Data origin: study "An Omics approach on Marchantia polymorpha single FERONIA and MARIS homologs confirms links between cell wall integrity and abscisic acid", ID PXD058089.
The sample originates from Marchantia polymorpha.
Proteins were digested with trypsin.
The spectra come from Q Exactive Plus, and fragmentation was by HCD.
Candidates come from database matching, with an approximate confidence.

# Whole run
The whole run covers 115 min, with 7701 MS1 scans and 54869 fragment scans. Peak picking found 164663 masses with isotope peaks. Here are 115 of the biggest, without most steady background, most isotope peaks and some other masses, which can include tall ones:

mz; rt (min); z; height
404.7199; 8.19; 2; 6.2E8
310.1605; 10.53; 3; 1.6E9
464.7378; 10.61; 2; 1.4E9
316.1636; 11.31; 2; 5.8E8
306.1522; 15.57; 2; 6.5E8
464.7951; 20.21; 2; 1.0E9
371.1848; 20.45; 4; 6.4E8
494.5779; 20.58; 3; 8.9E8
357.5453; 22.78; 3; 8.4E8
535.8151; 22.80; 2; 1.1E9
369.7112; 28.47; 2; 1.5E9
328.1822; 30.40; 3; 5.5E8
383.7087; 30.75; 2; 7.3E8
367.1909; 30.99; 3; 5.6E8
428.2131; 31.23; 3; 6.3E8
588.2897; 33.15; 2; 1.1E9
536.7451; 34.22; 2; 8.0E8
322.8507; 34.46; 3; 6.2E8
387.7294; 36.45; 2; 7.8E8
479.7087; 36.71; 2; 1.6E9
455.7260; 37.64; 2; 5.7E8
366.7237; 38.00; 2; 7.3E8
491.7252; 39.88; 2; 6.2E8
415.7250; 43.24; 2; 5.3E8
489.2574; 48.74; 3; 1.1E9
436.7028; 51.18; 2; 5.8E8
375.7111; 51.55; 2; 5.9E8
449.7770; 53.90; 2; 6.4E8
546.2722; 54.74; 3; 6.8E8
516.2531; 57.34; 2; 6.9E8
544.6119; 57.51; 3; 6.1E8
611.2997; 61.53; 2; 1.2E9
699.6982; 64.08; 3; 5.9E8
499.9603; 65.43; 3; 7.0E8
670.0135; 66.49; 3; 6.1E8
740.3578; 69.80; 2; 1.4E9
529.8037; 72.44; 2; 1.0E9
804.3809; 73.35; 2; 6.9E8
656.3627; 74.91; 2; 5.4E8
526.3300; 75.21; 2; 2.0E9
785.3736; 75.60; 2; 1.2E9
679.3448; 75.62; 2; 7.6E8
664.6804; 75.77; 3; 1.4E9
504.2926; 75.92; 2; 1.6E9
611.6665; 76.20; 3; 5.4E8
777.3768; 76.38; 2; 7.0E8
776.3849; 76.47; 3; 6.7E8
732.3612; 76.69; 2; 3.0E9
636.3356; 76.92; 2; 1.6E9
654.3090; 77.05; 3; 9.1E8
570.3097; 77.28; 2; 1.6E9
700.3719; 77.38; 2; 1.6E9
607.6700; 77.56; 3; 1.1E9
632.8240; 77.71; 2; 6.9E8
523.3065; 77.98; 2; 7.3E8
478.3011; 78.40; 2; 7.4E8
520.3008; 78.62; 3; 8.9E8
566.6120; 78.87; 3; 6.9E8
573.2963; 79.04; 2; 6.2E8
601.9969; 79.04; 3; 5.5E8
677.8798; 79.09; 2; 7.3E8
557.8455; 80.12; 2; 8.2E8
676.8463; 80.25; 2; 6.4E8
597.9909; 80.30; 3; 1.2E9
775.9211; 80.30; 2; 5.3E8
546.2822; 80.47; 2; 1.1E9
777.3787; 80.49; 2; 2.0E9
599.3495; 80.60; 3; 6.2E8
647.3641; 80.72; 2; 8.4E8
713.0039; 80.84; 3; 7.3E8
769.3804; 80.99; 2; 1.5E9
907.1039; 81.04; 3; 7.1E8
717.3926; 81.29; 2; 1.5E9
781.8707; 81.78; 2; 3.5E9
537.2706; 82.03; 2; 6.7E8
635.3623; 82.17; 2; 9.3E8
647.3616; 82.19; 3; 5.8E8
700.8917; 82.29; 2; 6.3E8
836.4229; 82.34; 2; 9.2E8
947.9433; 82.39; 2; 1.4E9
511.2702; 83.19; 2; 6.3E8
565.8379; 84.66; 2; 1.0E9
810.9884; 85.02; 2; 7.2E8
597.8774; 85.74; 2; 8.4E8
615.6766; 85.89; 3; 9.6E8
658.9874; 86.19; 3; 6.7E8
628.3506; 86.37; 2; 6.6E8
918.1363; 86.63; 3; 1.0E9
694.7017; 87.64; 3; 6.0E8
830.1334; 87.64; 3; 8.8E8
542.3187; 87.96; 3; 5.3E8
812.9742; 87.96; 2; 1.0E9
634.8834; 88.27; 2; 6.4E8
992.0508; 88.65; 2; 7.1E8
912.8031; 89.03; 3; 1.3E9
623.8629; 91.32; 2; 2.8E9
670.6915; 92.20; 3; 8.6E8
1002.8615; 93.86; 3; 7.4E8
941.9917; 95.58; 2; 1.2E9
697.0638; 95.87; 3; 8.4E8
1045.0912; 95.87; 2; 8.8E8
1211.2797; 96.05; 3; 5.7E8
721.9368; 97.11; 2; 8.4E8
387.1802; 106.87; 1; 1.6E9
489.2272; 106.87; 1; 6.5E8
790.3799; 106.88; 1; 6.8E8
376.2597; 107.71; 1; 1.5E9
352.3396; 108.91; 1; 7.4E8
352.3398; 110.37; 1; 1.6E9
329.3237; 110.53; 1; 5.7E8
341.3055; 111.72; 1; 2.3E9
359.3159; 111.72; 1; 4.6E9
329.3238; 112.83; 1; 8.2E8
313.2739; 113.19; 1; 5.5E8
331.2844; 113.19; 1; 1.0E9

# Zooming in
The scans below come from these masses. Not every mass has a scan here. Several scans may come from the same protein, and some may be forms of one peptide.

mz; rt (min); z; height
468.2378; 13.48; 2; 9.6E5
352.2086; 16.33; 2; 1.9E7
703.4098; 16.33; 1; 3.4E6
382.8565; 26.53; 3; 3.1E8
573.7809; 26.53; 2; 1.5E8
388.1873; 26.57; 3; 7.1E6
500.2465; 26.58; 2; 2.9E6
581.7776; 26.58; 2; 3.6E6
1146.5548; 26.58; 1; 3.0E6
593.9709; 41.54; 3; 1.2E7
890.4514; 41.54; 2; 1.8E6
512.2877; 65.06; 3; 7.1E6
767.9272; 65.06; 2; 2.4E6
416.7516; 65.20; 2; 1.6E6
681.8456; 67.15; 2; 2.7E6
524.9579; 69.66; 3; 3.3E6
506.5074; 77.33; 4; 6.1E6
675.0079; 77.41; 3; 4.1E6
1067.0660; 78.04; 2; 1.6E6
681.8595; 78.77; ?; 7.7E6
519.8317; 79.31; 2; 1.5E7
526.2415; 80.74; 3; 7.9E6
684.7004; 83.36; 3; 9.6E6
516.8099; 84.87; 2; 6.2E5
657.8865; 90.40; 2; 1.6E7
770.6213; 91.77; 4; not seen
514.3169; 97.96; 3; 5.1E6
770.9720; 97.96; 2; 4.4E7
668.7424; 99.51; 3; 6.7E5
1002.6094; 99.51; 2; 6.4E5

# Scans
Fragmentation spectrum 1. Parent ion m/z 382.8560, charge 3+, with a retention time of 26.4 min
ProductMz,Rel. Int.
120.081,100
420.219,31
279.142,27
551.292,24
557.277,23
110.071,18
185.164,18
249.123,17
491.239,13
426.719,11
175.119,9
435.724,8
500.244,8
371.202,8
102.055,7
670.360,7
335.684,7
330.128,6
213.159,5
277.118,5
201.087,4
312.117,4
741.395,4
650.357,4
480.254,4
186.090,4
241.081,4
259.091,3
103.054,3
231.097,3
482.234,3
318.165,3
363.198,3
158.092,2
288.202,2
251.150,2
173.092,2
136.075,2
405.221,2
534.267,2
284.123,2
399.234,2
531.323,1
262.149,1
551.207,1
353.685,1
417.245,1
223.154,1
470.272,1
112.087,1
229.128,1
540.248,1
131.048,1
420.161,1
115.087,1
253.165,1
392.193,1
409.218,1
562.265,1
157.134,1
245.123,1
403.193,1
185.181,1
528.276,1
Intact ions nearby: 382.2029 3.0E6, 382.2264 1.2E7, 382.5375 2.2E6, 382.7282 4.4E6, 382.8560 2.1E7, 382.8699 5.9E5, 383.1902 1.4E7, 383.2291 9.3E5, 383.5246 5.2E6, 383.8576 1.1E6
Possible sequences:
- FEEALHGTSR [firm]
What each peak is:
- F immonium, 120.081
- y4, 420.219
- y5(2+), 279.142
- y5, 557.277
- H immonium, 110.071
- a2, 249.123
- y9-H2O(2+), 491.239
- y8-H2O(2+), 426.719
- y1, 175.119
- y8(2+), 435.724
- y9(2+), 500.244
- y7(2+), 371.202
- E immonium, 102.055
- y6, 670.360
- y6(2+), 335.684
- int. EEA, 330.128
- b2, 277.118
- int. EA, 201.087
- int. EEA-H2O, 312.117
- y7, 741.395
- int. EE-H2O, 241.081
- int. EE, 259.091
- int. EE-CO, 231.097
- y3, 363.198
- y1-NH3, 158.092
- int. LH, 251.150
- int. EA-CO, 173.092
- y2, 262.149
- int. LH-CO, 223.154
- R-NH3 immonium, 112.087
- y5-NH3, 540.248
- int. LHGT, 409.218
- y2-NH3, 245.123
- y4-NH3, 403.193

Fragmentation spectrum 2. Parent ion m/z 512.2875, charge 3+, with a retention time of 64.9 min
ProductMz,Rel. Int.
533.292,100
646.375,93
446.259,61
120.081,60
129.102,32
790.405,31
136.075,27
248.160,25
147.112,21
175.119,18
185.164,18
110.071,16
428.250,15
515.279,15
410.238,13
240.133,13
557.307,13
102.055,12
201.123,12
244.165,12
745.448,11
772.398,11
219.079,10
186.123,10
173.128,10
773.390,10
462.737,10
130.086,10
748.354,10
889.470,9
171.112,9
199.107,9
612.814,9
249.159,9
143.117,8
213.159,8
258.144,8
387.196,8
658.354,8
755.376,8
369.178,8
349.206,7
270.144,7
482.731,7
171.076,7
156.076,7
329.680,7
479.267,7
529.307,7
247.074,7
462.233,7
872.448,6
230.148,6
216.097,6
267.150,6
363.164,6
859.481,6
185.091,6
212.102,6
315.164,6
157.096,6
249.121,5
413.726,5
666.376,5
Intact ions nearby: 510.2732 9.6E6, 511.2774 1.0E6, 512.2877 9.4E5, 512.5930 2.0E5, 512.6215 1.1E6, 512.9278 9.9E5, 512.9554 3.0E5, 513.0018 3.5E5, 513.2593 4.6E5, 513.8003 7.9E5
Possible sequences:
- EKGIFTNVISPTTK [firm]
What each peak is:
- y5, 533.292
- y6, 646.375
- y4, 446.259
- F immonium, 120.081
- y1-H2O, 129.102
- b7, 790.405
- y2, 248.160
- y1, 147.112
- int. VI-CO, 185.164
- b4, 428.250
- y5-H2O, 515.279
- b4-H2O, 410.238
- b2-H2O, 240.133
- b5-H2O, 557.307
- a1, 102.055
- int. IS, 201.123
- y7, 745.448
- b7-H2O, 772.398
- int. KG, 186.123
- int. IS-CO, 173.128
- y1-NH3, 130.086
- b8, 889.470
- int. GI, 171.112
- int. PT, 199.107
- int. GI-CO, 143.117
- int. VI, 213.159
- b2, 258.144
- b7-NH3(2+), 387.196
- b6-H2O, 658.354
- y3, 349.206
- b6-H2O(2+), 329.680
- int. FTNV, 462.233
- b8-NH3, 872.448
- a2, 230.148
- int. TN, 216.097
- y5(2+), 267.150
- int. FTN, 363.164
- y8, 859.481
- int. SP, 185.091
- b3, 315.164
- int. SP-CO, 157.096
- int. FT, 249.121

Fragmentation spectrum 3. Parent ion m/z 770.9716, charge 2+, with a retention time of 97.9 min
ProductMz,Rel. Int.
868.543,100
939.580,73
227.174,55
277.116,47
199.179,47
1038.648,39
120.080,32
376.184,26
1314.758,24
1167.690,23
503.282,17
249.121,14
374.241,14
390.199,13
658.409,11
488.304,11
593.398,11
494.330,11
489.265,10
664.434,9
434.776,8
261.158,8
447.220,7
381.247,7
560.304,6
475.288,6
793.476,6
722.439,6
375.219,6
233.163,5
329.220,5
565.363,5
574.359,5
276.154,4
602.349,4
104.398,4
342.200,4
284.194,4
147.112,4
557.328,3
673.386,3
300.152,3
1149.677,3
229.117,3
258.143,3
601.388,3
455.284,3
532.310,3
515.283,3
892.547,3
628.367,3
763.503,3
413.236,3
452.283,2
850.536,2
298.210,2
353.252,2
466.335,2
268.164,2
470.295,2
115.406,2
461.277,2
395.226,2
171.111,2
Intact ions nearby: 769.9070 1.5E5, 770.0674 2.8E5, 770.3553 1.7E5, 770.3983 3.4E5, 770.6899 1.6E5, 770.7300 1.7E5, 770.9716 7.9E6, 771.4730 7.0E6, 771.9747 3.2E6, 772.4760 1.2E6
Possible sequences:
- LLFEVAPLGLLVEK [firm]
What each peak is:
- y8, 868.543
- y9, 939.580
- b2, 227.174
- int. FE, 277.116
- a2, 199.179
- y10, 1038.648
- F immonium, 120.080
- int. FEV, 376.184
- y12, 1314.758
- y11, 1167.690
- b4, 503.282
- int. FE-CO, 249.121
- b3, 374.241
- int. LFE, 390.199
- y6, 658.409
- y4, 488.304
- int. PLGLLV, 593.398
- int. PLGLL, 494.330
- int. LFEV, 489.265
- y8(2+), 434.776
- int. LF, 261.158
- int. FEVA, 447.220
- int. VAPL, 381.247
- a4, 475.288
- y3, 375.219
- int. LF-CO, 233.163
- a5, 574.359
- y2, 276.154
- b5, 602.349
- int. LVE, 342.200
- int. LGL, 284.194
- y1, 147.112
- b6, 673.386
- int. EVA, 300.152
- y11-H2O, 1149.677
- int. EV, 229.117
- y2-H2O, 258.143
- y5, 601.388
- int. LLVE, 455.284
- y8-H2O, 850.536
- int. VAP, 268.164
- y9(2+), 470.295
- int. VA, 171.111

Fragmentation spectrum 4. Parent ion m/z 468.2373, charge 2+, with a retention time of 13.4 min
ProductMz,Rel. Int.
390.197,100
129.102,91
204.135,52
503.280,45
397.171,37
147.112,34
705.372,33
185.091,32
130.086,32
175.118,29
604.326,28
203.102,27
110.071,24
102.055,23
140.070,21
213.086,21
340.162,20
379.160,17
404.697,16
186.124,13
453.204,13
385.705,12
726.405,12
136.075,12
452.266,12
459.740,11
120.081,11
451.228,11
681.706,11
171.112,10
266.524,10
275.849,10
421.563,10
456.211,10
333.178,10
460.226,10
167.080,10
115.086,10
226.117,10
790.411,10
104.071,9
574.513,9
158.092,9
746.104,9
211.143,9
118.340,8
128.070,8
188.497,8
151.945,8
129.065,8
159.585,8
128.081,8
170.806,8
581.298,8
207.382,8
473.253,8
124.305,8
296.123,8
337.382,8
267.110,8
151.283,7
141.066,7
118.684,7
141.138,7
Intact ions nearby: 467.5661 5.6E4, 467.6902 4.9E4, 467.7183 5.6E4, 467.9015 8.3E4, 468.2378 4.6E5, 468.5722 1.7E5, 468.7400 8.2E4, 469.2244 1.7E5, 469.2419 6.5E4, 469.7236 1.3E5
Possible sequences:
- ETTTIGEGK [firm]
What each peak is:
- y4, 390.197
- y1-H2O, 129.102
- y2, 204.135
- y5, 503.280
- y1, 147.112
- y7, 705.372
- y1-NH3, 130.086
- y6, 604.326
- a2, 203.102
- a1, 102.055
- b2-H2O, 213.086
- y2-H2O, 186.124
- y3, 333.178

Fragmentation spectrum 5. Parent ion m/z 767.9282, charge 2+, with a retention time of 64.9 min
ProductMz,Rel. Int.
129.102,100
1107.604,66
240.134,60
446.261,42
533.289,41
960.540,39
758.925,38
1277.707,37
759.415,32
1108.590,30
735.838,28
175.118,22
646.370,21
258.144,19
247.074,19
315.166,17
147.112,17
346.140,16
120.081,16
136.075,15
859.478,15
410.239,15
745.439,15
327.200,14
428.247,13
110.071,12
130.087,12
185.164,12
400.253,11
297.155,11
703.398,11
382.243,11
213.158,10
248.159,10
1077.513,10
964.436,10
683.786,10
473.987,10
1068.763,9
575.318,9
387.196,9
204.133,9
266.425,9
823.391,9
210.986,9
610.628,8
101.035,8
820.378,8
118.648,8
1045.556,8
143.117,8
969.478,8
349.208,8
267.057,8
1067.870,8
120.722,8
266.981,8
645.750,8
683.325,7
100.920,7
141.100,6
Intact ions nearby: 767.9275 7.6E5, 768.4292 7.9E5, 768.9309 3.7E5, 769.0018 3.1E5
The same neutral mass as scan 2, in a different charge state and at about the same time. Recurring here: that scan's y1, y2, y3, y4, y5, y6, y7 and y8.
Possible sequences:
- EKGIFTNVISPTTK [firm]
What each peak is:
- y1-H2O, 129.102
- y10, 1107.604
- b2-H2O, 240.134
- y4, 446.261
- y5, 533.289
- y9, 960.540
- precursor-H2O(2+), 758.925
- y12, 1277.707
- precursor-NH3(2+), 759.415
- y6, 646.370
- b2, 258.144
- b3, 315.166
- y1, 147.112
- F immonium, 120.081
- y8, 859.478
- b4-H2O, 410.239
- y7, 745.439
- int. NVI, 327.200
- b4, 428.247
- y1-NH3, 130.087
- int. VI-CO, 185.164
- a4, 400.253
- b3-H2O, 297.155
- y13(2+), 703.398
- int. VI, 213.158
- y2, 248.159
- b5, 575.318
- b7-NH3(2+), 387.196
- y3, 349.208

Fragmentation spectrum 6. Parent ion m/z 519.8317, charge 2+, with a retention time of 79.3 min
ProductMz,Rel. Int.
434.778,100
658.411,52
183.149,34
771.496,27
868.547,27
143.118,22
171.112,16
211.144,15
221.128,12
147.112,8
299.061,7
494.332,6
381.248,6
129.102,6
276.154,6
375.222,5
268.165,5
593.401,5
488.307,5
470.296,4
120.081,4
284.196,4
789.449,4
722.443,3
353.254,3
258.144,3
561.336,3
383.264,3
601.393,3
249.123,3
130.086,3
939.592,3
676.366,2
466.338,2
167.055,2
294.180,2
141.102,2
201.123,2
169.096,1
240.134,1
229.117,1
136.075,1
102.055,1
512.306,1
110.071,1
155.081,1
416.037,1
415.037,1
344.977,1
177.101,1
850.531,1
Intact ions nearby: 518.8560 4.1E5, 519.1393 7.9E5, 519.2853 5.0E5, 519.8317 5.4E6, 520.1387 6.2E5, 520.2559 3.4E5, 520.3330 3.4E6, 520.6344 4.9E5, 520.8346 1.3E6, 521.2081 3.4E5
Against scan 3, this peptide measures about 502.28 Da lighter. The peaks in common include that scan's y3, y4, y5, y6, y8, y8(2+), y9 and y9(2+). Shifted by that mass: scan 3's b6 to 171.112 (b2 here).
Possible sequences:
- VAPLGLLVEK [firm]
What each peak is:
- y8(2+), 434.778
- y6, 658.411
- int. PL-CO, 183.149
- y7, 771.496
- y8, 868.547
- a2, 143.118
- b2, 171.112
- int. PL, 211.144
- y1, 147.112
- int. PLGLL, 494.332
- b4, 381.248
- y1-H2O, 129.102
- y2, 276.154
- y3, 375.222
- b3, 268.165
- int. PLGLLV, 593.401
- y4, 488.307
- y9(2+), 470.296
- int. LGL, 284.196
- a4, 353.254
- y2-H2O, 258.144
- int. GLLV, 383.264
- y5, 601.393
- y1-NH3, 130.086
- y9, 939.592
- int. AP-CO, 141.102
- int. VE-CO, 201.123
- int. AP, 169.096
- int. VE, 229.117
- E immonium, 102.055
- y8-H2O, 850.531

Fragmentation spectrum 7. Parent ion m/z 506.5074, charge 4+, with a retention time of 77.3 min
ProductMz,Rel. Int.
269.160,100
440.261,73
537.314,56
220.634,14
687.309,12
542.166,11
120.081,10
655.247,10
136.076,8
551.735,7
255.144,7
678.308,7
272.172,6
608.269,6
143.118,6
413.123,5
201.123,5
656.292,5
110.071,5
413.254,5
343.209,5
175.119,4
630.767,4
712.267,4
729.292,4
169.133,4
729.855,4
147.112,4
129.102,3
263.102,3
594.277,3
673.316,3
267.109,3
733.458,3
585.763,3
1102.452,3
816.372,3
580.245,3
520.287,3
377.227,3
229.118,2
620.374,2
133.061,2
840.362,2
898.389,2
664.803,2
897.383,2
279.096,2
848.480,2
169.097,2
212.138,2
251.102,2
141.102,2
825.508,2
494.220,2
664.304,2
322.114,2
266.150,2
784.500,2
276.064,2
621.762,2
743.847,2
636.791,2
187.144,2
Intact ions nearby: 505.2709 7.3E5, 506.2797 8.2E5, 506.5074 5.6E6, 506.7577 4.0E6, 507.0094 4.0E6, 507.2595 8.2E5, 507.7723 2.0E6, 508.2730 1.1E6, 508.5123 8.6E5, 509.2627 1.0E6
Possible sequences:
- DC[Carbamidomethyl]HELGKFDLTGIPPAPR [firm]
What each peak is:
- y5(2+), 269.160
- y4, 440.261
- y5, 537.314
- y4(2+), 220.634
- b12(2+), 687.309
- b4, 542.166
- F immonium, 120.081
- b5, 655.247
- b9(2+), 551.735
- y2-NH3, 255.144
- b12-H2O(2+), 678.308
- y2, 272.172
- b10(2+), 608.269
- b3, 413.123
- int. DL-CO, 201.123
- H immonium, 110.071
- y3, 343.209
- y1, 175.119
- b6, 712.267
- int. FD, 263.102
- int. HE, 267.109
- b9, 1102.452
- y5-NH3, 520.287
- int. DL, 229.118
- b7, 840.362
- int. PA, 169.097
- int. PA-CO, 141.102
- b8(2+), 494.220
- int. PPA, 266.150
- b2, 276.064
- b13(2+), 743.847

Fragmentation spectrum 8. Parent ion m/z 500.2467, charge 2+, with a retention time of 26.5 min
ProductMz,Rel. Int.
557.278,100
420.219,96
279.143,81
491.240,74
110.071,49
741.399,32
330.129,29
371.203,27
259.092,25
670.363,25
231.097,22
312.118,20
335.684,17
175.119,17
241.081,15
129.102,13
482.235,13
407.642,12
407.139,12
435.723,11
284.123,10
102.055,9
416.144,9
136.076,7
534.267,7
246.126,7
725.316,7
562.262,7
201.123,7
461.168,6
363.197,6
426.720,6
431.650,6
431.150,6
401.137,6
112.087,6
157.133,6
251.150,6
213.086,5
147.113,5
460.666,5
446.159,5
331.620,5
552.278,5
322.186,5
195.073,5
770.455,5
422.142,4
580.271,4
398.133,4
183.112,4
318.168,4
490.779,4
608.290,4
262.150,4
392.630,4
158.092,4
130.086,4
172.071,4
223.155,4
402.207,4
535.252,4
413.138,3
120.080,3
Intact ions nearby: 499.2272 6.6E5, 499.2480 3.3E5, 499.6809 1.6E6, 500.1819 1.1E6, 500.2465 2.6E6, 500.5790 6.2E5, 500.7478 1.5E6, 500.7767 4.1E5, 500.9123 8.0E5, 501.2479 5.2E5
Compared with scan 1, this peptide measures about 147.07 Da lighter. Shared peaks include that scan's y4, y5, y5(2+), y6, y6(2+), y7, y7(2+) and y8(2+).
Possible sequences:
- EEALHGTSR [firm]
What each peak is:
- y5, 557.278
- y4, 420.219
- y5(2+), 279.143
- precursor-H2O(2+), 491.240
- H immonium, 110.071
- y7, 741.399
- b3, 330.129
- y7(2+), 371.203
- b2, 259.092
- y6, 670.363
- a2, 231.097
- b3-H2O, 312.118
- y6(2+), 335.684
- y1, 175.119
- b2-H2O, 241.081
- y8(2+), 435.723
- a1, 102.055
- b5-H2O, 562.262
- y3, 363.197
- y8-H2O(2+), 426.720
- R-NH3 immonium, 112.087
- int. LH, 251.150
- a5, 552.278
- int. ALH, 322.186
- b5, 580.271
- y2, 262.150
- y1-NH3, 158.092
- int. LH-CO, 223.155
- y4-H2O, 402.207

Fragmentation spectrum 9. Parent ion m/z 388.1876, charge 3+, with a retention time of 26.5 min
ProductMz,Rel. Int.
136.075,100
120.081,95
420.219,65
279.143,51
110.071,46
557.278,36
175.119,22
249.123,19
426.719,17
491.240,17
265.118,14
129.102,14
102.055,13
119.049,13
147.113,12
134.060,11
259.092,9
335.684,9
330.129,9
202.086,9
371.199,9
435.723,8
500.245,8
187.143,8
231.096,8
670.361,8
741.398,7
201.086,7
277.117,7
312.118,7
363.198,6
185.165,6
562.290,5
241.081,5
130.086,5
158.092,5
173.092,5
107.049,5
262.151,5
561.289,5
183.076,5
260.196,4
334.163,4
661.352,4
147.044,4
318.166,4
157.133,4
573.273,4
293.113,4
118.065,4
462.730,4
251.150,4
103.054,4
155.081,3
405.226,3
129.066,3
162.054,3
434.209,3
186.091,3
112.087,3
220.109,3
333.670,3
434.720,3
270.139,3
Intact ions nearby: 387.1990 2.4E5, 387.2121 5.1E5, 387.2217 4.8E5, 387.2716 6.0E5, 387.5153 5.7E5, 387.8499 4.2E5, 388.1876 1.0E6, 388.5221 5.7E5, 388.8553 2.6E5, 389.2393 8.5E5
Possible sequences: none found

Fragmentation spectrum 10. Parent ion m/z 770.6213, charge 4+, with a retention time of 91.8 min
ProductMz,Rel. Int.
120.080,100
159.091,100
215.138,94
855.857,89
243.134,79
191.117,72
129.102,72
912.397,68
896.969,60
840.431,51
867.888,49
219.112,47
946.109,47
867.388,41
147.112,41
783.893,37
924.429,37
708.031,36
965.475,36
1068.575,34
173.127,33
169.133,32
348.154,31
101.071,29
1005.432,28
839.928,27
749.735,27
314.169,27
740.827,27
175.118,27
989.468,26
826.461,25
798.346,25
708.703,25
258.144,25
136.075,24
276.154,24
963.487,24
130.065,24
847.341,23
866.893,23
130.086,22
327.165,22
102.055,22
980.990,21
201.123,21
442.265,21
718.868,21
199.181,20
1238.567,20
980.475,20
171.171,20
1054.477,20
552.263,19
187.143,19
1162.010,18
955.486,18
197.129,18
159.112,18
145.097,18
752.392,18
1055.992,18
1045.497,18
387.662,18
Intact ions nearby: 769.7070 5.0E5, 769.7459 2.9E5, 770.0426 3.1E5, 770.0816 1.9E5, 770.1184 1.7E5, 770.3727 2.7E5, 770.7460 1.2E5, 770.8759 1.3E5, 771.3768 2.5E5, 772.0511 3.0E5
Possible sequences:
- IEAALKEALEWLDDNQNAEKDEFEEK as its M+2 isotope [firm]
What each peak is:
- F immonium, 120.080
- W immonium, 159.091
- a2, 215.138
- y14(2+), 855.857
- b2, 243.134
- y1-H2O, 129.102
- y15(2+), 912.397
- y1, 147.112
- y7, 924.429
- b10, 1068.575
- Q immonium, 101.071
- y16(2+), 1005.432
- b3, 314.169
- y12(2+), 740.827
- b8, 826.461
- y13(2+), 798.346
- y2-H2O, 258.144
- y2, 276.154
- y14-NH3(2+), 847.341
- y1-NH3, 130.086
- E immonium, 102.055
- int. ALKE, 442.265
- y4, 552.263
- y19(2+), 1162.010

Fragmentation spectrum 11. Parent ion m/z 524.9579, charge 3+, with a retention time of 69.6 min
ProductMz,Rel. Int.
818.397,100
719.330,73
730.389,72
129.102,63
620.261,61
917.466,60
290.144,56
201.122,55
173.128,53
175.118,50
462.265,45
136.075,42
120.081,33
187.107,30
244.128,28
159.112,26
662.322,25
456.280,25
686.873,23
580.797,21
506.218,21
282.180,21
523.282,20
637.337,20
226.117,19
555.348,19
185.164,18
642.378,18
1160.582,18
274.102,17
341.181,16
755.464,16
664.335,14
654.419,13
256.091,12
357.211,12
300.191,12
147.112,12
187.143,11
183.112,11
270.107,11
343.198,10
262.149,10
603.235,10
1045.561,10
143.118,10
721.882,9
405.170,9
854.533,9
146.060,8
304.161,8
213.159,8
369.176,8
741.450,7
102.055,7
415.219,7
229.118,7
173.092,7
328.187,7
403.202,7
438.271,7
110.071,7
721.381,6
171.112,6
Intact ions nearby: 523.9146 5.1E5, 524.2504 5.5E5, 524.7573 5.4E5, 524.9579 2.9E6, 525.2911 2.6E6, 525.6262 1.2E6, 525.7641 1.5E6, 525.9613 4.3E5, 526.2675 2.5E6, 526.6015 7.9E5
Possible sequences:
- ISVLDKVVVNTDDR [firm]
What each peak is:
- y7, 818.397
- y6, 719.330
- y13(2+), 730.389
- y5, 620.261
- y8, 917.466
- y2, 290.144
- b2, 201.122
- a2, 173.128
- y1, 175.118
- int. SV, 187.107
- int. DK, 244.128
- int. SV-CO, 159.112
- int. VLDK, 456.280
- y12(2+), 686.873
- y10(2+), 580.797
- y4, 506.218
- b3-H2O, 282.180
- y9(2+), 523.282
- y11(2+), 637.337
- int. VL-CO, 185.164
- y10, 1160.582
- b7, 755.464
- int. LDK, 357.211
- b3, 300.191
- b2-H2O, 183.112
- int. DKV, 343.198
- y5-NH3, 603.235
- y9, 1045.561
- y13-H2O(2+) iso1, 721.882
- y3, 405.170
- b8, 854.533
- int. VL, 213.159
- int. SVLD, 415.219
- int. LD, 229.118
- int. VLD, 328.187
- y13-H2O(2+), 721.381

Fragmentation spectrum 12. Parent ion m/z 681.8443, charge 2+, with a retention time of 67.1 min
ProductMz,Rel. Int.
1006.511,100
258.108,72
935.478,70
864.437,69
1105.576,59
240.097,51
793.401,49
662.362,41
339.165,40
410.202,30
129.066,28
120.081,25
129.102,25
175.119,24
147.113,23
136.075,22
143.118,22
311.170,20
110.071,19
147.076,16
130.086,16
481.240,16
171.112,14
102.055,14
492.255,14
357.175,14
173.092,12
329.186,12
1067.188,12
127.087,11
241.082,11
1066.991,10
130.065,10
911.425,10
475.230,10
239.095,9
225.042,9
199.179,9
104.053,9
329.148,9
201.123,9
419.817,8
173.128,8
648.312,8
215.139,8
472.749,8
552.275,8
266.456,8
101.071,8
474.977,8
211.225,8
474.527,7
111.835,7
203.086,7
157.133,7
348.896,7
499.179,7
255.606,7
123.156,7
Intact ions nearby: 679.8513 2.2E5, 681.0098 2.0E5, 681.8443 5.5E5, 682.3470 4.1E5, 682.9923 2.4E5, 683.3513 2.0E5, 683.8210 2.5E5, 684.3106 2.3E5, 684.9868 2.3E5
Possible sequences:
- EQVAAAMGIYGPR [firm]
What each peak is:
- y10, 1006.511
- b2, 258.108
- y9, 935.478
- y8, 864.437
- y11, 1105.576
- b2-H2O, 240.097
- y7, 793.401
- y6, 662.362
- b3-H2O, 339.165
- b4-H2O, 410.202
- y1, 175.119
- Y immonium, 136.075
- int. VA-CO, 143.118
- b5-H2O, 481.240
- int. VA, 171.112
- a1, 102.055
- y4, 492.255
- b3, 357.175
- b2-NH3, 241.082
- y4-NH3, 475.230
- M immonium, 104.053
- b6-H2O, 552.275
- Q immonium, 101.071
- int. AM, 203.086

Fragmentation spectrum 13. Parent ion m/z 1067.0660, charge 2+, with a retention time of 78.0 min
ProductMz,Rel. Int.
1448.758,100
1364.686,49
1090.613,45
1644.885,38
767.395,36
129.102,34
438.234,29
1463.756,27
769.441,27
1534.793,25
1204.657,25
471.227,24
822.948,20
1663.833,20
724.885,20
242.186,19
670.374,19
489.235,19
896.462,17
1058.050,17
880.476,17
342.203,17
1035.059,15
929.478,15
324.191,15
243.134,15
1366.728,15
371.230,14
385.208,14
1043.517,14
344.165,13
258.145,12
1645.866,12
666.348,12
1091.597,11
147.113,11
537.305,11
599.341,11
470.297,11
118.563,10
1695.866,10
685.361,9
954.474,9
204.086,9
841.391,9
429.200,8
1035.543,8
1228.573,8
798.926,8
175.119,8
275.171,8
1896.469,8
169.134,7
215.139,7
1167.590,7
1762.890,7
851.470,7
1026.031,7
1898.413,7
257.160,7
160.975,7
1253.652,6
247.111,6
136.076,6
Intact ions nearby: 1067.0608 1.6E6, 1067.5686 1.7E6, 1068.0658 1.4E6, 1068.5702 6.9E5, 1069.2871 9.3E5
Possible sequences:
- LKEVEAVC[Carbamidomethyl]NPIITEVYQK [firm]
What each peak is:
- y11, 1364.686
- y9, 1090.613
- y6, 767.395
- y1-H2O, 129.102
- y3, 438.234
- y12, 1463.756
- b7, 769.441
- y13, 1534.793
- y10, 1204.657
- y14, 1663.833
- b2, 242.186
- b6, 670.374
- precursor-H2O(2+), 1058.050
- y7, 880.476
- b8, 929.478
- b12, 1366.728
- b3, 371.230
- b9, 1043.517
- y2-NH3, 258.145
- y5, 666.348
- y1, 147.113
- y4, 537.305
- b5, 599.341
- b4, 470.297
- int. EVEA, 429.200
- b14(2+), 798.926
- y2, 275.171
- int. IT, 215.139
- y15, 1762.890
- y2-H2O, 257.160
- b11, 1253.652
- Y immonium, 136.076

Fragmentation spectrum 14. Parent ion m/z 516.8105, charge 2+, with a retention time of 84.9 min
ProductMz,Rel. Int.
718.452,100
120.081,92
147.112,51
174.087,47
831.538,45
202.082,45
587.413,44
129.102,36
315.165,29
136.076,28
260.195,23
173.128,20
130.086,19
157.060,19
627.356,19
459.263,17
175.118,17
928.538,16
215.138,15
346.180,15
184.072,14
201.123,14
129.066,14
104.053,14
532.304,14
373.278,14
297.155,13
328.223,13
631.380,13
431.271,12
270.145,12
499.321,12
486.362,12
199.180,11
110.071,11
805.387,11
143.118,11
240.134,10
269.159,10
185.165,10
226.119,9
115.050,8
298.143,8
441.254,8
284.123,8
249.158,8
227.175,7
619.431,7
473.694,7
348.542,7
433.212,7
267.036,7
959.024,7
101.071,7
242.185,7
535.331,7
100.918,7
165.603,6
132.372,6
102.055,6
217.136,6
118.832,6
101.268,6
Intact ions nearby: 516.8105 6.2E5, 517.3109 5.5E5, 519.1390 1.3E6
Possible sequences:
- NSLMTLLIK [firm]
What each peak is:
- y6, 718.452
- y1, 147.112
- a2, 174.087
- y7, 831.538
- b2, 202.082
- y5, 587.413
- y1-H2O, 129.102
- b3, 315.165
- y2, 260.195
- int. SL-CO, 173.128
- y1-NH3, 130.086
- int. LMTL, 459.263
- int. TL, 215.138
- int. LMT, 346.180
- b2-H2O, 184.072
- int. SL, 201.123
- M immonium, 104.053
- y3, 373.278
- b3-H2O, 297.155
- int. TLL, 328.223
- y4, 486.362
- int. LL-CO, 199.180
- b3-NH3, 298.143
- int. LL, 227.175
- int. SLMT, 433.212
- y2-H2O, 242.185

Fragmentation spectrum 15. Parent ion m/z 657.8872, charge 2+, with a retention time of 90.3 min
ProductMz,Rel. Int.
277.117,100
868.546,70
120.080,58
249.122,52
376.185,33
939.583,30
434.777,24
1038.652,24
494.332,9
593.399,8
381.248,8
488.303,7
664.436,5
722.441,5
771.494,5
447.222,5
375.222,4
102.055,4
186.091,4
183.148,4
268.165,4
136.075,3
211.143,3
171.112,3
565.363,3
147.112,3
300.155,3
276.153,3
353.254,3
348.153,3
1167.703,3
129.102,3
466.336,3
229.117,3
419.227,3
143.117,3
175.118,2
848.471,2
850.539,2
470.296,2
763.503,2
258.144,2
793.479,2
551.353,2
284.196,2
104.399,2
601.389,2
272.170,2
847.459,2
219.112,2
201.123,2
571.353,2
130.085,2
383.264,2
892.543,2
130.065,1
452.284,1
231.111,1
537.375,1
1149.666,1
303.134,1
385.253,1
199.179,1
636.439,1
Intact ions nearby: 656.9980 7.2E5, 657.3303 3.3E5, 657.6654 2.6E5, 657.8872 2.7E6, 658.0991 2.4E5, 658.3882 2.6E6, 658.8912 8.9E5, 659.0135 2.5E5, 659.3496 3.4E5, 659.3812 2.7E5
Relative to scan 3, the neutral mass is about 226.17 Da lighter. Shared peaks include that scan's y4, y5, y8, y8(2+), y9, y9(2+), y10 and y11. Shifted by that mass: scan 3's b4 to 277.117 (b2 here), b5 to 376.185 (b3 here), b6 to 447.222 (b4 here).
Possible sequences:
- FEVAPLGLLVEK [firm]
What each peak is:
- b2, 277.117
- y8, 868.546
- F immonium, 120.080
- a2, 249.122
- b3, 376.185
- y9, 939.583
- y8(2+), 434.777
- y10, 1038.652
- int. PLGLL, 494.332
- int. PLGLLV, 593.399
- int. VAPL, 381.248
- y4, 488.303
- y7, 771.494
- b4, 447.222
- y3, 375.222
- E immonium, 102.055
- int. PL-CO, 183.148
- int. VAP, 268.165
- int. PL, 211.143
- int. VA, 171.112
- y1, 147.112
- int. EVA, 300.155
- y2, 276.153
- y11, 1167.703
- y1-H2O, 129.102
- int. EV, 229.117
- a4, 419.227
- int. VA-CO, 143.117
- y8-H2O, 850.539
- y9(2+), 470.296
- y2-H2O, 258.144
- int. LGL, 284.196
- y5, 601.389
- int. EV-CO, 201.123
- y1-NH3, 130.085
- int. GLLV, 383.264

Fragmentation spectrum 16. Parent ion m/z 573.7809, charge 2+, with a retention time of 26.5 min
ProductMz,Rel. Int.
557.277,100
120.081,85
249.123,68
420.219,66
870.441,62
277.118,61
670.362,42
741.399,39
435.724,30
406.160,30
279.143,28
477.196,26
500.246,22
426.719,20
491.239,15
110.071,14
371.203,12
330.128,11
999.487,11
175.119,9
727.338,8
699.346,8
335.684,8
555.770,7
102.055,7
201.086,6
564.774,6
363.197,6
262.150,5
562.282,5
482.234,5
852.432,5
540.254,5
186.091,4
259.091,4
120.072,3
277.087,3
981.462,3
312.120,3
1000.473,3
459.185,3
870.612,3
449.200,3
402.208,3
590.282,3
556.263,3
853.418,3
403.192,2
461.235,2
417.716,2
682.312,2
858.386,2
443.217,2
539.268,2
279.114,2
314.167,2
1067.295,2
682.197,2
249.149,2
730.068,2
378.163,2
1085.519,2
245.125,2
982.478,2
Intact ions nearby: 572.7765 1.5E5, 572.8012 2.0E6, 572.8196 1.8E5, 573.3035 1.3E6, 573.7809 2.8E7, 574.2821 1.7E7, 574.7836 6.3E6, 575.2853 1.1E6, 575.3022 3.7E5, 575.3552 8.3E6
The same neutral mass as scan 1, at another charge and at about the same time. Shared peaks include scan 1's y5, y5(2+), y6, y6(2+), y7, y7(2+), y8(2+) and y9(2+).
Possible sequences:
- FEEALHGTSR [firm]
What each peak is:
- y5, 557.277
- F immonium, 120.081
- a2, 249.123
- y4, 420.219
- y8, 870.441
- b2, 277.118
- y6, 670.362
- y7, 741.399
- y8(2+), 435.724
- b3, 406.160
- y5(2+), 279.143
- b4, 477.196
- y9(2+), 500.246
- y8-H2O(2+), 426.719
- y9-H2O(2+), 491.239
- H immonium, 110.071
- y7(2+), 371.203
- int. EEA, 330.128
- y9, 999.487
- y1, 175.119
- b6, 727.338
- a6, 699.346
- y6(2+), 335.684
- E immonium, 102.055
- int. EA, 201.086
- precursor-H2O(2+), 564.774
- y3, 363.197
- y2, 262.150
- a5, 562.282
- y8-H2O, 852.432
- y5-NH3, 540.254
- int. EE, 259.091
- int. EEA-H2O, 312.120
- b4-H2O, 459.185
- a4, 449.200
- y4-H2O, 402.208
- b5, 590.282
- y8-NH3, 853.418
- y4-NH3, 403.192
- y5-H2O, 539.268
- a3, 378.163
- y2-NH3, 245.125

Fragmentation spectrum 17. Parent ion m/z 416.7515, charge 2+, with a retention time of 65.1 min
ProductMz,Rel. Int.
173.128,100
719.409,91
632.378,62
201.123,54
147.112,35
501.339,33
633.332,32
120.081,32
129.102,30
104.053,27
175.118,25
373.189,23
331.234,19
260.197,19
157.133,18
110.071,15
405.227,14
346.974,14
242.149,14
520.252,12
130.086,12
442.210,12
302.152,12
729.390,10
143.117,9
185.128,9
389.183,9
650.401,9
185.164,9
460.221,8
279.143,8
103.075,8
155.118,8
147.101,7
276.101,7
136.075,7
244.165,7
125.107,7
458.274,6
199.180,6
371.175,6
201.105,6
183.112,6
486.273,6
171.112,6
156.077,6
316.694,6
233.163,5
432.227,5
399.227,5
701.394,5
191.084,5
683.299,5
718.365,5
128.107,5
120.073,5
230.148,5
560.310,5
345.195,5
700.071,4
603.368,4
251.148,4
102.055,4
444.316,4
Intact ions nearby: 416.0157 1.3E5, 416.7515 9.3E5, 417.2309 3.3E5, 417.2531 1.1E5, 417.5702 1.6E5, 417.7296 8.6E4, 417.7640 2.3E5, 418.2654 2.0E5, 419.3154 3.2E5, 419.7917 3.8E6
Possible sequences:
- LSMGLAIK [firm]
What each peak is:
- a2, 173.128
- y7, 719.409
- y6, 632.378
- b2, 201.123
- y1, 147.112
- y5, 501.339
- y1-H2O, 129.102
- M immonium, 104.053
- int. MGLA, 373.189
- y3, 331.234
- y2, 260.197
- int. LA-CO, 157.133
- int. GLA, 242.149
- y1-NH3, 130.086
- int. MGL, 302.152
- int. GL-CO, 143.117
- int. LA, 185.128
- b4, 389.183
- int. SMG, 276.101
- b4-H2O, 371.175
- b2-H2O, 183.112
- int. GL, 171.112
- y6(2+), 316.694
- y7-H2O, 701.394
- y4, 444.316

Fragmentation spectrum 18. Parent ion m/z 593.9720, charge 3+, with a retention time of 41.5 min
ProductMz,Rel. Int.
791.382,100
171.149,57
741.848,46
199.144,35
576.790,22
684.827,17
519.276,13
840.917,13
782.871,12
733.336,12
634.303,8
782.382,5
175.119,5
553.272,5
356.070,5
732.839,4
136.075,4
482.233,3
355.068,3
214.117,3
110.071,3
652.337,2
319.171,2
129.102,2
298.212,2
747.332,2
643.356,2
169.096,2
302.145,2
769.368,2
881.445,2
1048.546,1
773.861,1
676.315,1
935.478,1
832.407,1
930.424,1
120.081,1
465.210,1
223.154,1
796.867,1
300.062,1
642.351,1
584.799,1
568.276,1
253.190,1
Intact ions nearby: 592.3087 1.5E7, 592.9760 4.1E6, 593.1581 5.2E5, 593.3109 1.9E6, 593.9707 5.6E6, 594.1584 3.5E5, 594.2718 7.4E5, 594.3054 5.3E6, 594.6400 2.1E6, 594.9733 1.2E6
Possible sequences:
- VVVNTDDRTQVAYGSR [firm]
What each peak is:
- y14(2+), 791.382
- a2, 171.149
- y13(2+), 741.848
- b2, 199.144
- y10(2+), 576.790
- y12(2+), 684.827
- y9(2+), 519.276
- y15(2+), 840.917
- y14-NH3(2+), 782.871
- y13-NH3(2+), 733.336
- y11(2+), 634.303
- y14-H2O(2+), 782.382
- y1, 175.119
- y5, 553.272
- y13-H2O(2+), 732.839
- Y immonium, 136.075
- y4, 482.233
- int. VN, 214.117
- y6, 652.337
- y3, 319.171
- b3, 298.212
- y3-NH3, 302.145
- y8, 881.445
- y12-NH3(2+), 676.315
- y15-NH3(2+), 832.407
- y4-NH3, 465.210
- y10-NH3(2+), 568.276

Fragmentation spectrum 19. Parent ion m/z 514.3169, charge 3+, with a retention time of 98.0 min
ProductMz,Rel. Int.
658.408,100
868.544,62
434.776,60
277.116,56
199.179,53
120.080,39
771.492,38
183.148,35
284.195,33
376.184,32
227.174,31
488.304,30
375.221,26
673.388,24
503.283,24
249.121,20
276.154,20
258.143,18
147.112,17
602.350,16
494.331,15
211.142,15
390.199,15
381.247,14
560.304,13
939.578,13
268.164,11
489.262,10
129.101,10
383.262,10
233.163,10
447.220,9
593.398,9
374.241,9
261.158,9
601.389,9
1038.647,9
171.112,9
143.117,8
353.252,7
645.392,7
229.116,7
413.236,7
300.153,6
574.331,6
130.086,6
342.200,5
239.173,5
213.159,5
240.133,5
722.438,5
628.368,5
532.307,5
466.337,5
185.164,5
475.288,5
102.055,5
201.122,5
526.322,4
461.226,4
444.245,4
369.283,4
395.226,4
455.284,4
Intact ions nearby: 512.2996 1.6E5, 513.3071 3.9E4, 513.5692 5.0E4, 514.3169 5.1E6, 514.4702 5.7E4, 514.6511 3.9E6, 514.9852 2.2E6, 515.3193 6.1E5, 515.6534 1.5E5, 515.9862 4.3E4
The same neutral mass as scan 3, in a different charge state and at about the same time. Shared peaks include scan 3's y3, y4, y5, y6, y8, y8(2+), y9 and y10.
Possible sequences:
- LLFEVAPLGLLVEK [firm]
What each peak is:
- y6, 658.408
- y8, 868.544
- y8(2+), 434.776
- int. FE, 277.116
- a2, 199.179
- F immonium, 120.080
- y7, 771.492
- int. PL-CO, 183.148
- int. LGL, 284.195
- int. FEV, 376.184
- b2, 227.174
- y4, 488.304
- y3, 375.221
- b6, 673.388
- b4, 503.283
- int. FE-CO, 249.121
- y2, 276.154
- y2-H2O, 258.143
- y1, 147.112
- b5, 602.350
- int. PLGLL, 494.331
- int. PL, 211.142
- int. LFE, 390.199
- int. VAPL, 381.247
- y9, 939.578
- int. VAP, 268.164
- y1-H2O, 129.101
- int. GLLV, 383.262
- int. LF-CO, 233.163
- int. FEVA, 447.220
- int. PLGLLV, 593.398
- b3, 374.241
- int. LF, 261.158
- y5, 601.389
- y10, 1038.647
- int. VA, 171.112
- int. VA-CO, 143.117
- a6, 645.392
- int. EV, 229.116
- int. EVA, 300.153
- y1-NH3, 130.086
- int. LVE, 342.200
- int. LV, 213.159
- int. LV-CO, 185.164
- a4, 475.288
- E immonium, 102.055
- int. EV-CO, 201.122
- int. LLVE, 455.284

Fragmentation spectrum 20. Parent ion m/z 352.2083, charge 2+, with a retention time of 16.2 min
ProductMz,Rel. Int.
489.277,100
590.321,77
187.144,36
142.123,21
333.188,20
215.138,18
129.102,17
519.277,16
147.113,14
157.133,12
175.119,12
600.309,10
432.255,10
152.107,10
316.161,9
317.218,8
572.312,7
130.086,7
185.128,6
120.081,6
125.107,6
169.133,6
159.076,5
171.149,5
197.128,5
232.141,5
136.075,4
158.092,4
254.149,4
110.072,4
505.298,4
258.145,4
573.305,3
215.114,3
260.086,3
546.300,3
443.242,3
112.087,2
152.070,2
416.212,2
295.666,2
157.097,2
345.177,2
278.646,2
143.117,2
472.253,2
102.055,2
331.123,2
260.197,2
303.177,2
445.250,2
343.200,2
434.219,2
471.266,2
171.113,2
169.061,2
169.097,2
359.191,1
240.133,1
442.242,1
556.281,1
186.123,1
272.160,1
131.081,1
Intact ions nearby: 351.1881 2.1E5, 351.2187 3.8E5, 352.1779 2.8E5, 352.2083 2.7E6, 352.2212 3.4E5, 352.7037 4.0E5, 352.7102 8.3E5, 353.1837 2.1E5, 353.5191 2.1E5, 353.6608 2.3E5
Possible sequences:
- LTGVTGR [firm]
What each peak is:
- y5, 489.277
- y6, 590.321
- a2, 187.144
- y3, 333.188
- b2, 215.138
- int. GV-CO, 129.102
- y1, 175.119
- y4, 432.255
- y3-NH3, 316.161
- y6-H2O, 572.312
- int. TG, 159.076
- b2-H2O, 197.128
- y2, 232.141
- y1-NH3, 158.092
- b3-H2O, 254.149
- int. TGV, 258.145
- y2-NH3, 215.114
- R-NH3 immonium, 112.087
- y6(2+), 295.666
- int. GV, 157.097
- y5-NH3, 472.253
- precursor-H2O(2+), 343.200
- y5-H2O, 471.266
- int. TGVT, 359.191
- int. TGV-H2O, 240.133
- b3, 272.160
- int. TG-CO, 131.081

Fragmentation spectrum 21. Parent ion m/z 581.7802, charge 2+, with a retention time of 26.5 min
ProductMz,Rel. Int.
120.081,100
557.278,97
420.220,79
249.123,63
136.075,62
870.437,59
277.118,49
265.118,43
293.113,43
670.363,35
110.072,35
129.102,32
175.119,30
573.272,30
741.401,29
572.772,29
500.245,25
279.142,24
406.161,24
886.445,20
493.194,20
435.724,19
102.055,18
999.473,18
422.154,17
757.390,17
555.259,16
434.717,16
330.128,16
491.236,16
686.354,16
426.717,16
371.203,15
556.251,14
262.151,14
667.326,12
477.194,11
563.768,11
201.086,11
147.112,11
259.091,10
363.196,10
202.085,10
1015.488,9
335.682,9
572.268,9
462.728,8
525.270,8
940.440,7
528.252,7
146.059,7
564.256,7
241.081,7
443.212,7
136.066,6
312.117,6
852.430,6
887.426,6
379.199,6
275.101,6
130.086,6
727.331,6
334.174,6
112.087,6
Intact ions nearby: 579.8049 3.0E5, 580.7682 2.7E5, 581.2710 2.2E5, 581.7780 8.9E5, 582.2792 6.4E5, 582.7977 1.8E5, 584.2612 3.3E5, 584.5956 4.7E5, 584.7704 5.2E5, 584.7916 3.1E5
Possible sequences: no peptide assigned

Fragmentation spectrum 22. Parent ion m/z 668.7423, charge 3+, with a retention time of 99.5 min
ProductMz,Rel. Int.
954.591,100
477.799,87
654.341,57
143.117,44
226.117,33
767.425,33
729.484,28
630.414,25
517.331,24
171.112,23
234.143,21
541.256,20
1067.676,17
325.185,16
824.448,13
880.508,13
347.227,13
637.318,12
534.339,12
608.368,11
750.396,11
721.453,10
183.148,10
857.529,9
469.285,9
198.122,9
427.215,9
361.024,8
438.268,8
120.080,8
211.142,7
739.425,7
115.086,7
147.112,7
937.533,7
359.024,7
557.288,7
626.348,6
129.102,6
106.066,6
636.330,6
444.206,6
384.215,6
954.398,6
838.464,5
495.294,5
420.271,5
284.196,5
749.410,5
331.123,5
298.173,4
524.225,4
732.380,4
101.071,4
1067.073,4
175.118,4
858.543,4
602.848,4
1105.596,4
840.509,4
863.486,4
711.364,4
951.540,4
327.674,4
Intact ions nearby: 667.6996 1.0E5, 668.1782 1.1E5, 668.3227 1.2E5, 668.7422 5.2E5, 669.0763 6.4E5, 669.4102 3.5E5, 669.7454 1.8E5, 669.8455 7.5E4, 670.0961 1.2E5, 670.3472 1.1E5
Possible sequences:
- AVPLSENLILPQVLGILSK [firm]
What each peak is:
- y9, 954.591
- y9(2+), 477.799
- int. PLSENL, 654.341
- a2, 143.117
- int. PQ, 226.117
- y7, 729.484
- y6, 630.414
- y5, 517.331
- b2, 171.112
- y2, 234.143
- int. PLSEN, 541.256
- y10, 1067.676
- int. PQV, 325.185
- b8, 824.448
- y3, 347.227
- y10(2+), 534.339
- int. PQVLGI, 608.368
- int. PL-CO, 183.148
- y9-NH3(2+), 469.285
- int. PQ-CO, 198.122
- int. PLSE, 427.215
- int. LPQV, 438.268
- int. PL, 211.142
- y1, 147.112
- b9, 937.533
- y1-H2O, 129.102
- int. LSEN, 444.206
- y8-H2O(2+), 420.271
- int. LGI, 284.196
- int. SEN, 331.123
- int. PLS, 298.173
- Q immonium, 101.071
- y8-NH3, 840.509
- b7, 711.364

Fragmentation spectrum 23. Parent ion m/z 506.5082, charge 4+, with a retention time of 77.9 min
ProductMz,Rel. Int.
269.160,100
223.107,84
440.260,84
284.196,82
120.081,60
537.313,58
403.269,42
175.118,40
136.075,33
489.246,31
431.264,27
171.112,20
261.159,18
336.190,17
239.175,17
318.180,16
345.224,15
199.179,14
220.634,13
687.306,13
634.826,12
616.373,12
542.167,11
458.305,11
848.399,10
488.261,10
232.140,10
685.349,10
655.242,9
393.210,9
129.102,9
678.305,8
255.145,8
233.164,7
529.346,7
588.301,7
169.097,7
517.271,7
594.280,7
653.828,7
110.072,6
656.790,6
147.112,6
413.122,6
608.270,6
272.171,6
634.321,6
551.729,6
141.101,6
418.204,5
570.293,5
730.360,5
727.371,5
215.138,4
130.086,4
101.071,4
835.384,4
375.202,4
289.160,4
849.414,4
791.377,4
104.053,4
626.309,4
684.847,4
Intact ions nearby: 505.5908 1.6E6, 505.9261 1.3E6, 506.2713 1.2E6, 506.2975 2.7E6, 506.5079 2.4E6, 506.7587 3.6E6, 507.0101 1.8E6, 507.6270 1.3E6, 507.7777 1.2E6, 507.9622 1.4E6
The same precursor as scan 7. Recurring here: scan 7's b10(2+), b12(2+), y1, y2, y4, y4(2+), y5 and y5(2+).
Possible sequences:
- DC[Carbamidomethyl]HELGKFDLTGIPPAPR [firm]
What each peak is:
- y5(2+), 269.160
- y4, 440.260
- F immonium, 120.081
- y5, 537.313
- y1, 175.118
- int. LG, 171.112
- y4(2+), 220.634
- b12(2+), 687.306
- b4, 542.167
- b5, 655.242
- b12-H2O(2+), 678.305
- y2-NH3, 255.145
- int. PA, 169.097
- H immonium, 110.072
- b3, 413.122
- b10(2+), 608.270
- y2, 272.171
- b9(2+), 551.729
- int. PA-CO, 141.101
- int. LT, 215.138

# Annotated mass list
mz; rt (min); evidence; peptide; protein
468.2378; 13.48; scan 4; ETTTIGEGK; Sedoheptulose-1,7-bisphosphatase, chloroplastic (A0A176VK27)
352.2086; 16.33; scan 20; LTGVTGR; Sedoheptulose-1,7-bisphosphatase, chloroplastic (A0A176VK27)
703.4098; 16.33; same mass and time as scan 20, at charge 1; LTGVTGR; Sedoheptulose-1,7-bisphosphatase, chloroplastic (A0A176VK27)
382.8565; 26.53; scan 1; FEEALHGTSR; Sedoheptulose-1,7-bisphosphatase, chloroplastic (A0A176VK27)
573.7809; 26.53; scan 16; FEEALHGTSR; Sedoheptulose-1,7-bisphosphatase, chloroplastic (A0A176VK27)
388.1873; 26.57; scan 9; unknown; -
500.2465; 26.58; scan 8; EEALHGTSR; Sedoheptulose-1,7-bisphosphatase, chloroplastic (A0A176VK27)
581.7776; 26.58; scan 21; unknown; -
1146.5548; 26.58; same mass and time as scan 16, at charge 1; FEEALHGTSR; Sedoheptulose-1,7-bisphosphatase, chloroplastic (A0A176VK27)
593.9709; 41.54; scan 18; VVVNTDDRTQVAYGSR; Sedoheptulose-1,7-bisphosphatase, chloroplastic (A0A176VK27)
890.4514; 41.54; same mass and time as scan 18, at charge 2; VVVNTDDRTQVAYGSR; Sedoheptulose-1,7-bisphosphatase, chloroplastic (A0A176VK27)
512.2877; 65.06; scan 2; EKGIFTNVISPTTK; Sedoheptulose-1,7-bisphosphatase, chloroplastic (A0A176VK27)
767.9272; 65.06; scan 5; EKGIFTNVISPTTK; Sedoheptulose-1,7-bisphosphatase, chloroplastic (A0A176VK27)
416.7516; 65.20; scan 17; LSMGLAIK; Sedoheptulose-1,7-bisphosphatase, chloroplastic (A0A176VK27)
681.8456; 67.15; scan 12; EQVAAAMGIYGPR; Sedoheptulose-1,7-bisphosphatase, chloroplastic (A0A176VK27)
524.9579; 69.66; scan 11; ISVLDKVVVNTDDR; Sedoheptulose-1,7-bisphosphatase, chloroplastic (A0A176VK27)
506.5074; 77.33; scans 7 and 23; DC[Carbamidomethyl]HELGKFDLTGIPPAPR; Uncharacterized protein (A0A176VZV9)
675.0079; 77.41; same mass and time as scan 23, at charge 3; DC[Carbamidomethyl]HELGKFDLTGIPPAPR; Uncharacterized protein (A0A176VZV9)
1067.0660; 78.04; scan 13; LKEVEAVC[Carbamidomethyl]NPIITEVYQK; Uncharacterized protein (A0A176VZV9)
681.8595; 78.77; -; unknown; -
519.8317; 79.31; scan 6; VAPLGLLVEK; Sedoheptulose-1,7-bisphosphatase, chloroplastic (A0A176VK27)
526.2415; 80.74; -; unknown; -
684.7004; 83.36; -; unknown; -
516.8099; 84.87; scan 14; NSLMTLLIK; Exportin-1/Importin-beta-like domain-containing protein (A0A176VZ17)
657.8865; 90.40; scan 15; FEVAPLGLLVEK; Sedoheptulose-1,7-bisphosphatase, chloroplastic (A0A176VK27)
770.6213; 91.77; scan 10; IEAALKEALEWLDDNQNAEKDEFEEK as its M+2 isotope; Uncharacterized protein (A0A176VZV9)
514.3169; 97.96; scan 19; LLFEVAPLGLLVEK; Sedoheptulose-1,7-bisphosphatase, chloroplastic (A0A176VK27)
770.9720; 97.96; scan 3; LLFEVAPLGLLVEK; Sedoheptulose-1,7-bisphosphatase, chloroplastic (A0A176VK27)
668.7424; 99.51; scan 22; AVPLSENLILPQVLGILSK; Exportin-1/Importin-beta-like domain-containing protein (A0A176VZ17)
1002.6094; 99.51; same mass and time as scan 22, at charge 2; AVPLSENLILPQVLGILSK; Exportin-1/Importin-beta-like domain-containing protein (A0A176VZ17)

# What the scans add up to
- Scans 1, 2, 3, 4, 5, 6, 8, 11, 12, 15, 16, 17, 18, 19 and 20: 12 peptides of Sedoheptulose-1,7-bisphosphatase, chloroplastic (AXG93_868s1570, A0A176VK27). These scans cover residues 102-109, 207-226, 255-263, 310-323, 328-341, 351-372 and 378-387 of its 396 residues.
- Scans 7, 10, 13 and 23: 3 peptides of Uncharacterized protein (AXG93_4324s1140, A0A176VZV9). These scans cover residues 478-495 and 597-640 of its 659 residues.
- Scans 14 and 22: 2 peptides of Exportin-1/Importin-beta-like domain-containing protein (AXG93_3437s1060, A0A176VZ17). These scans cover residues 50-58 and 455-473 of its 951 residues.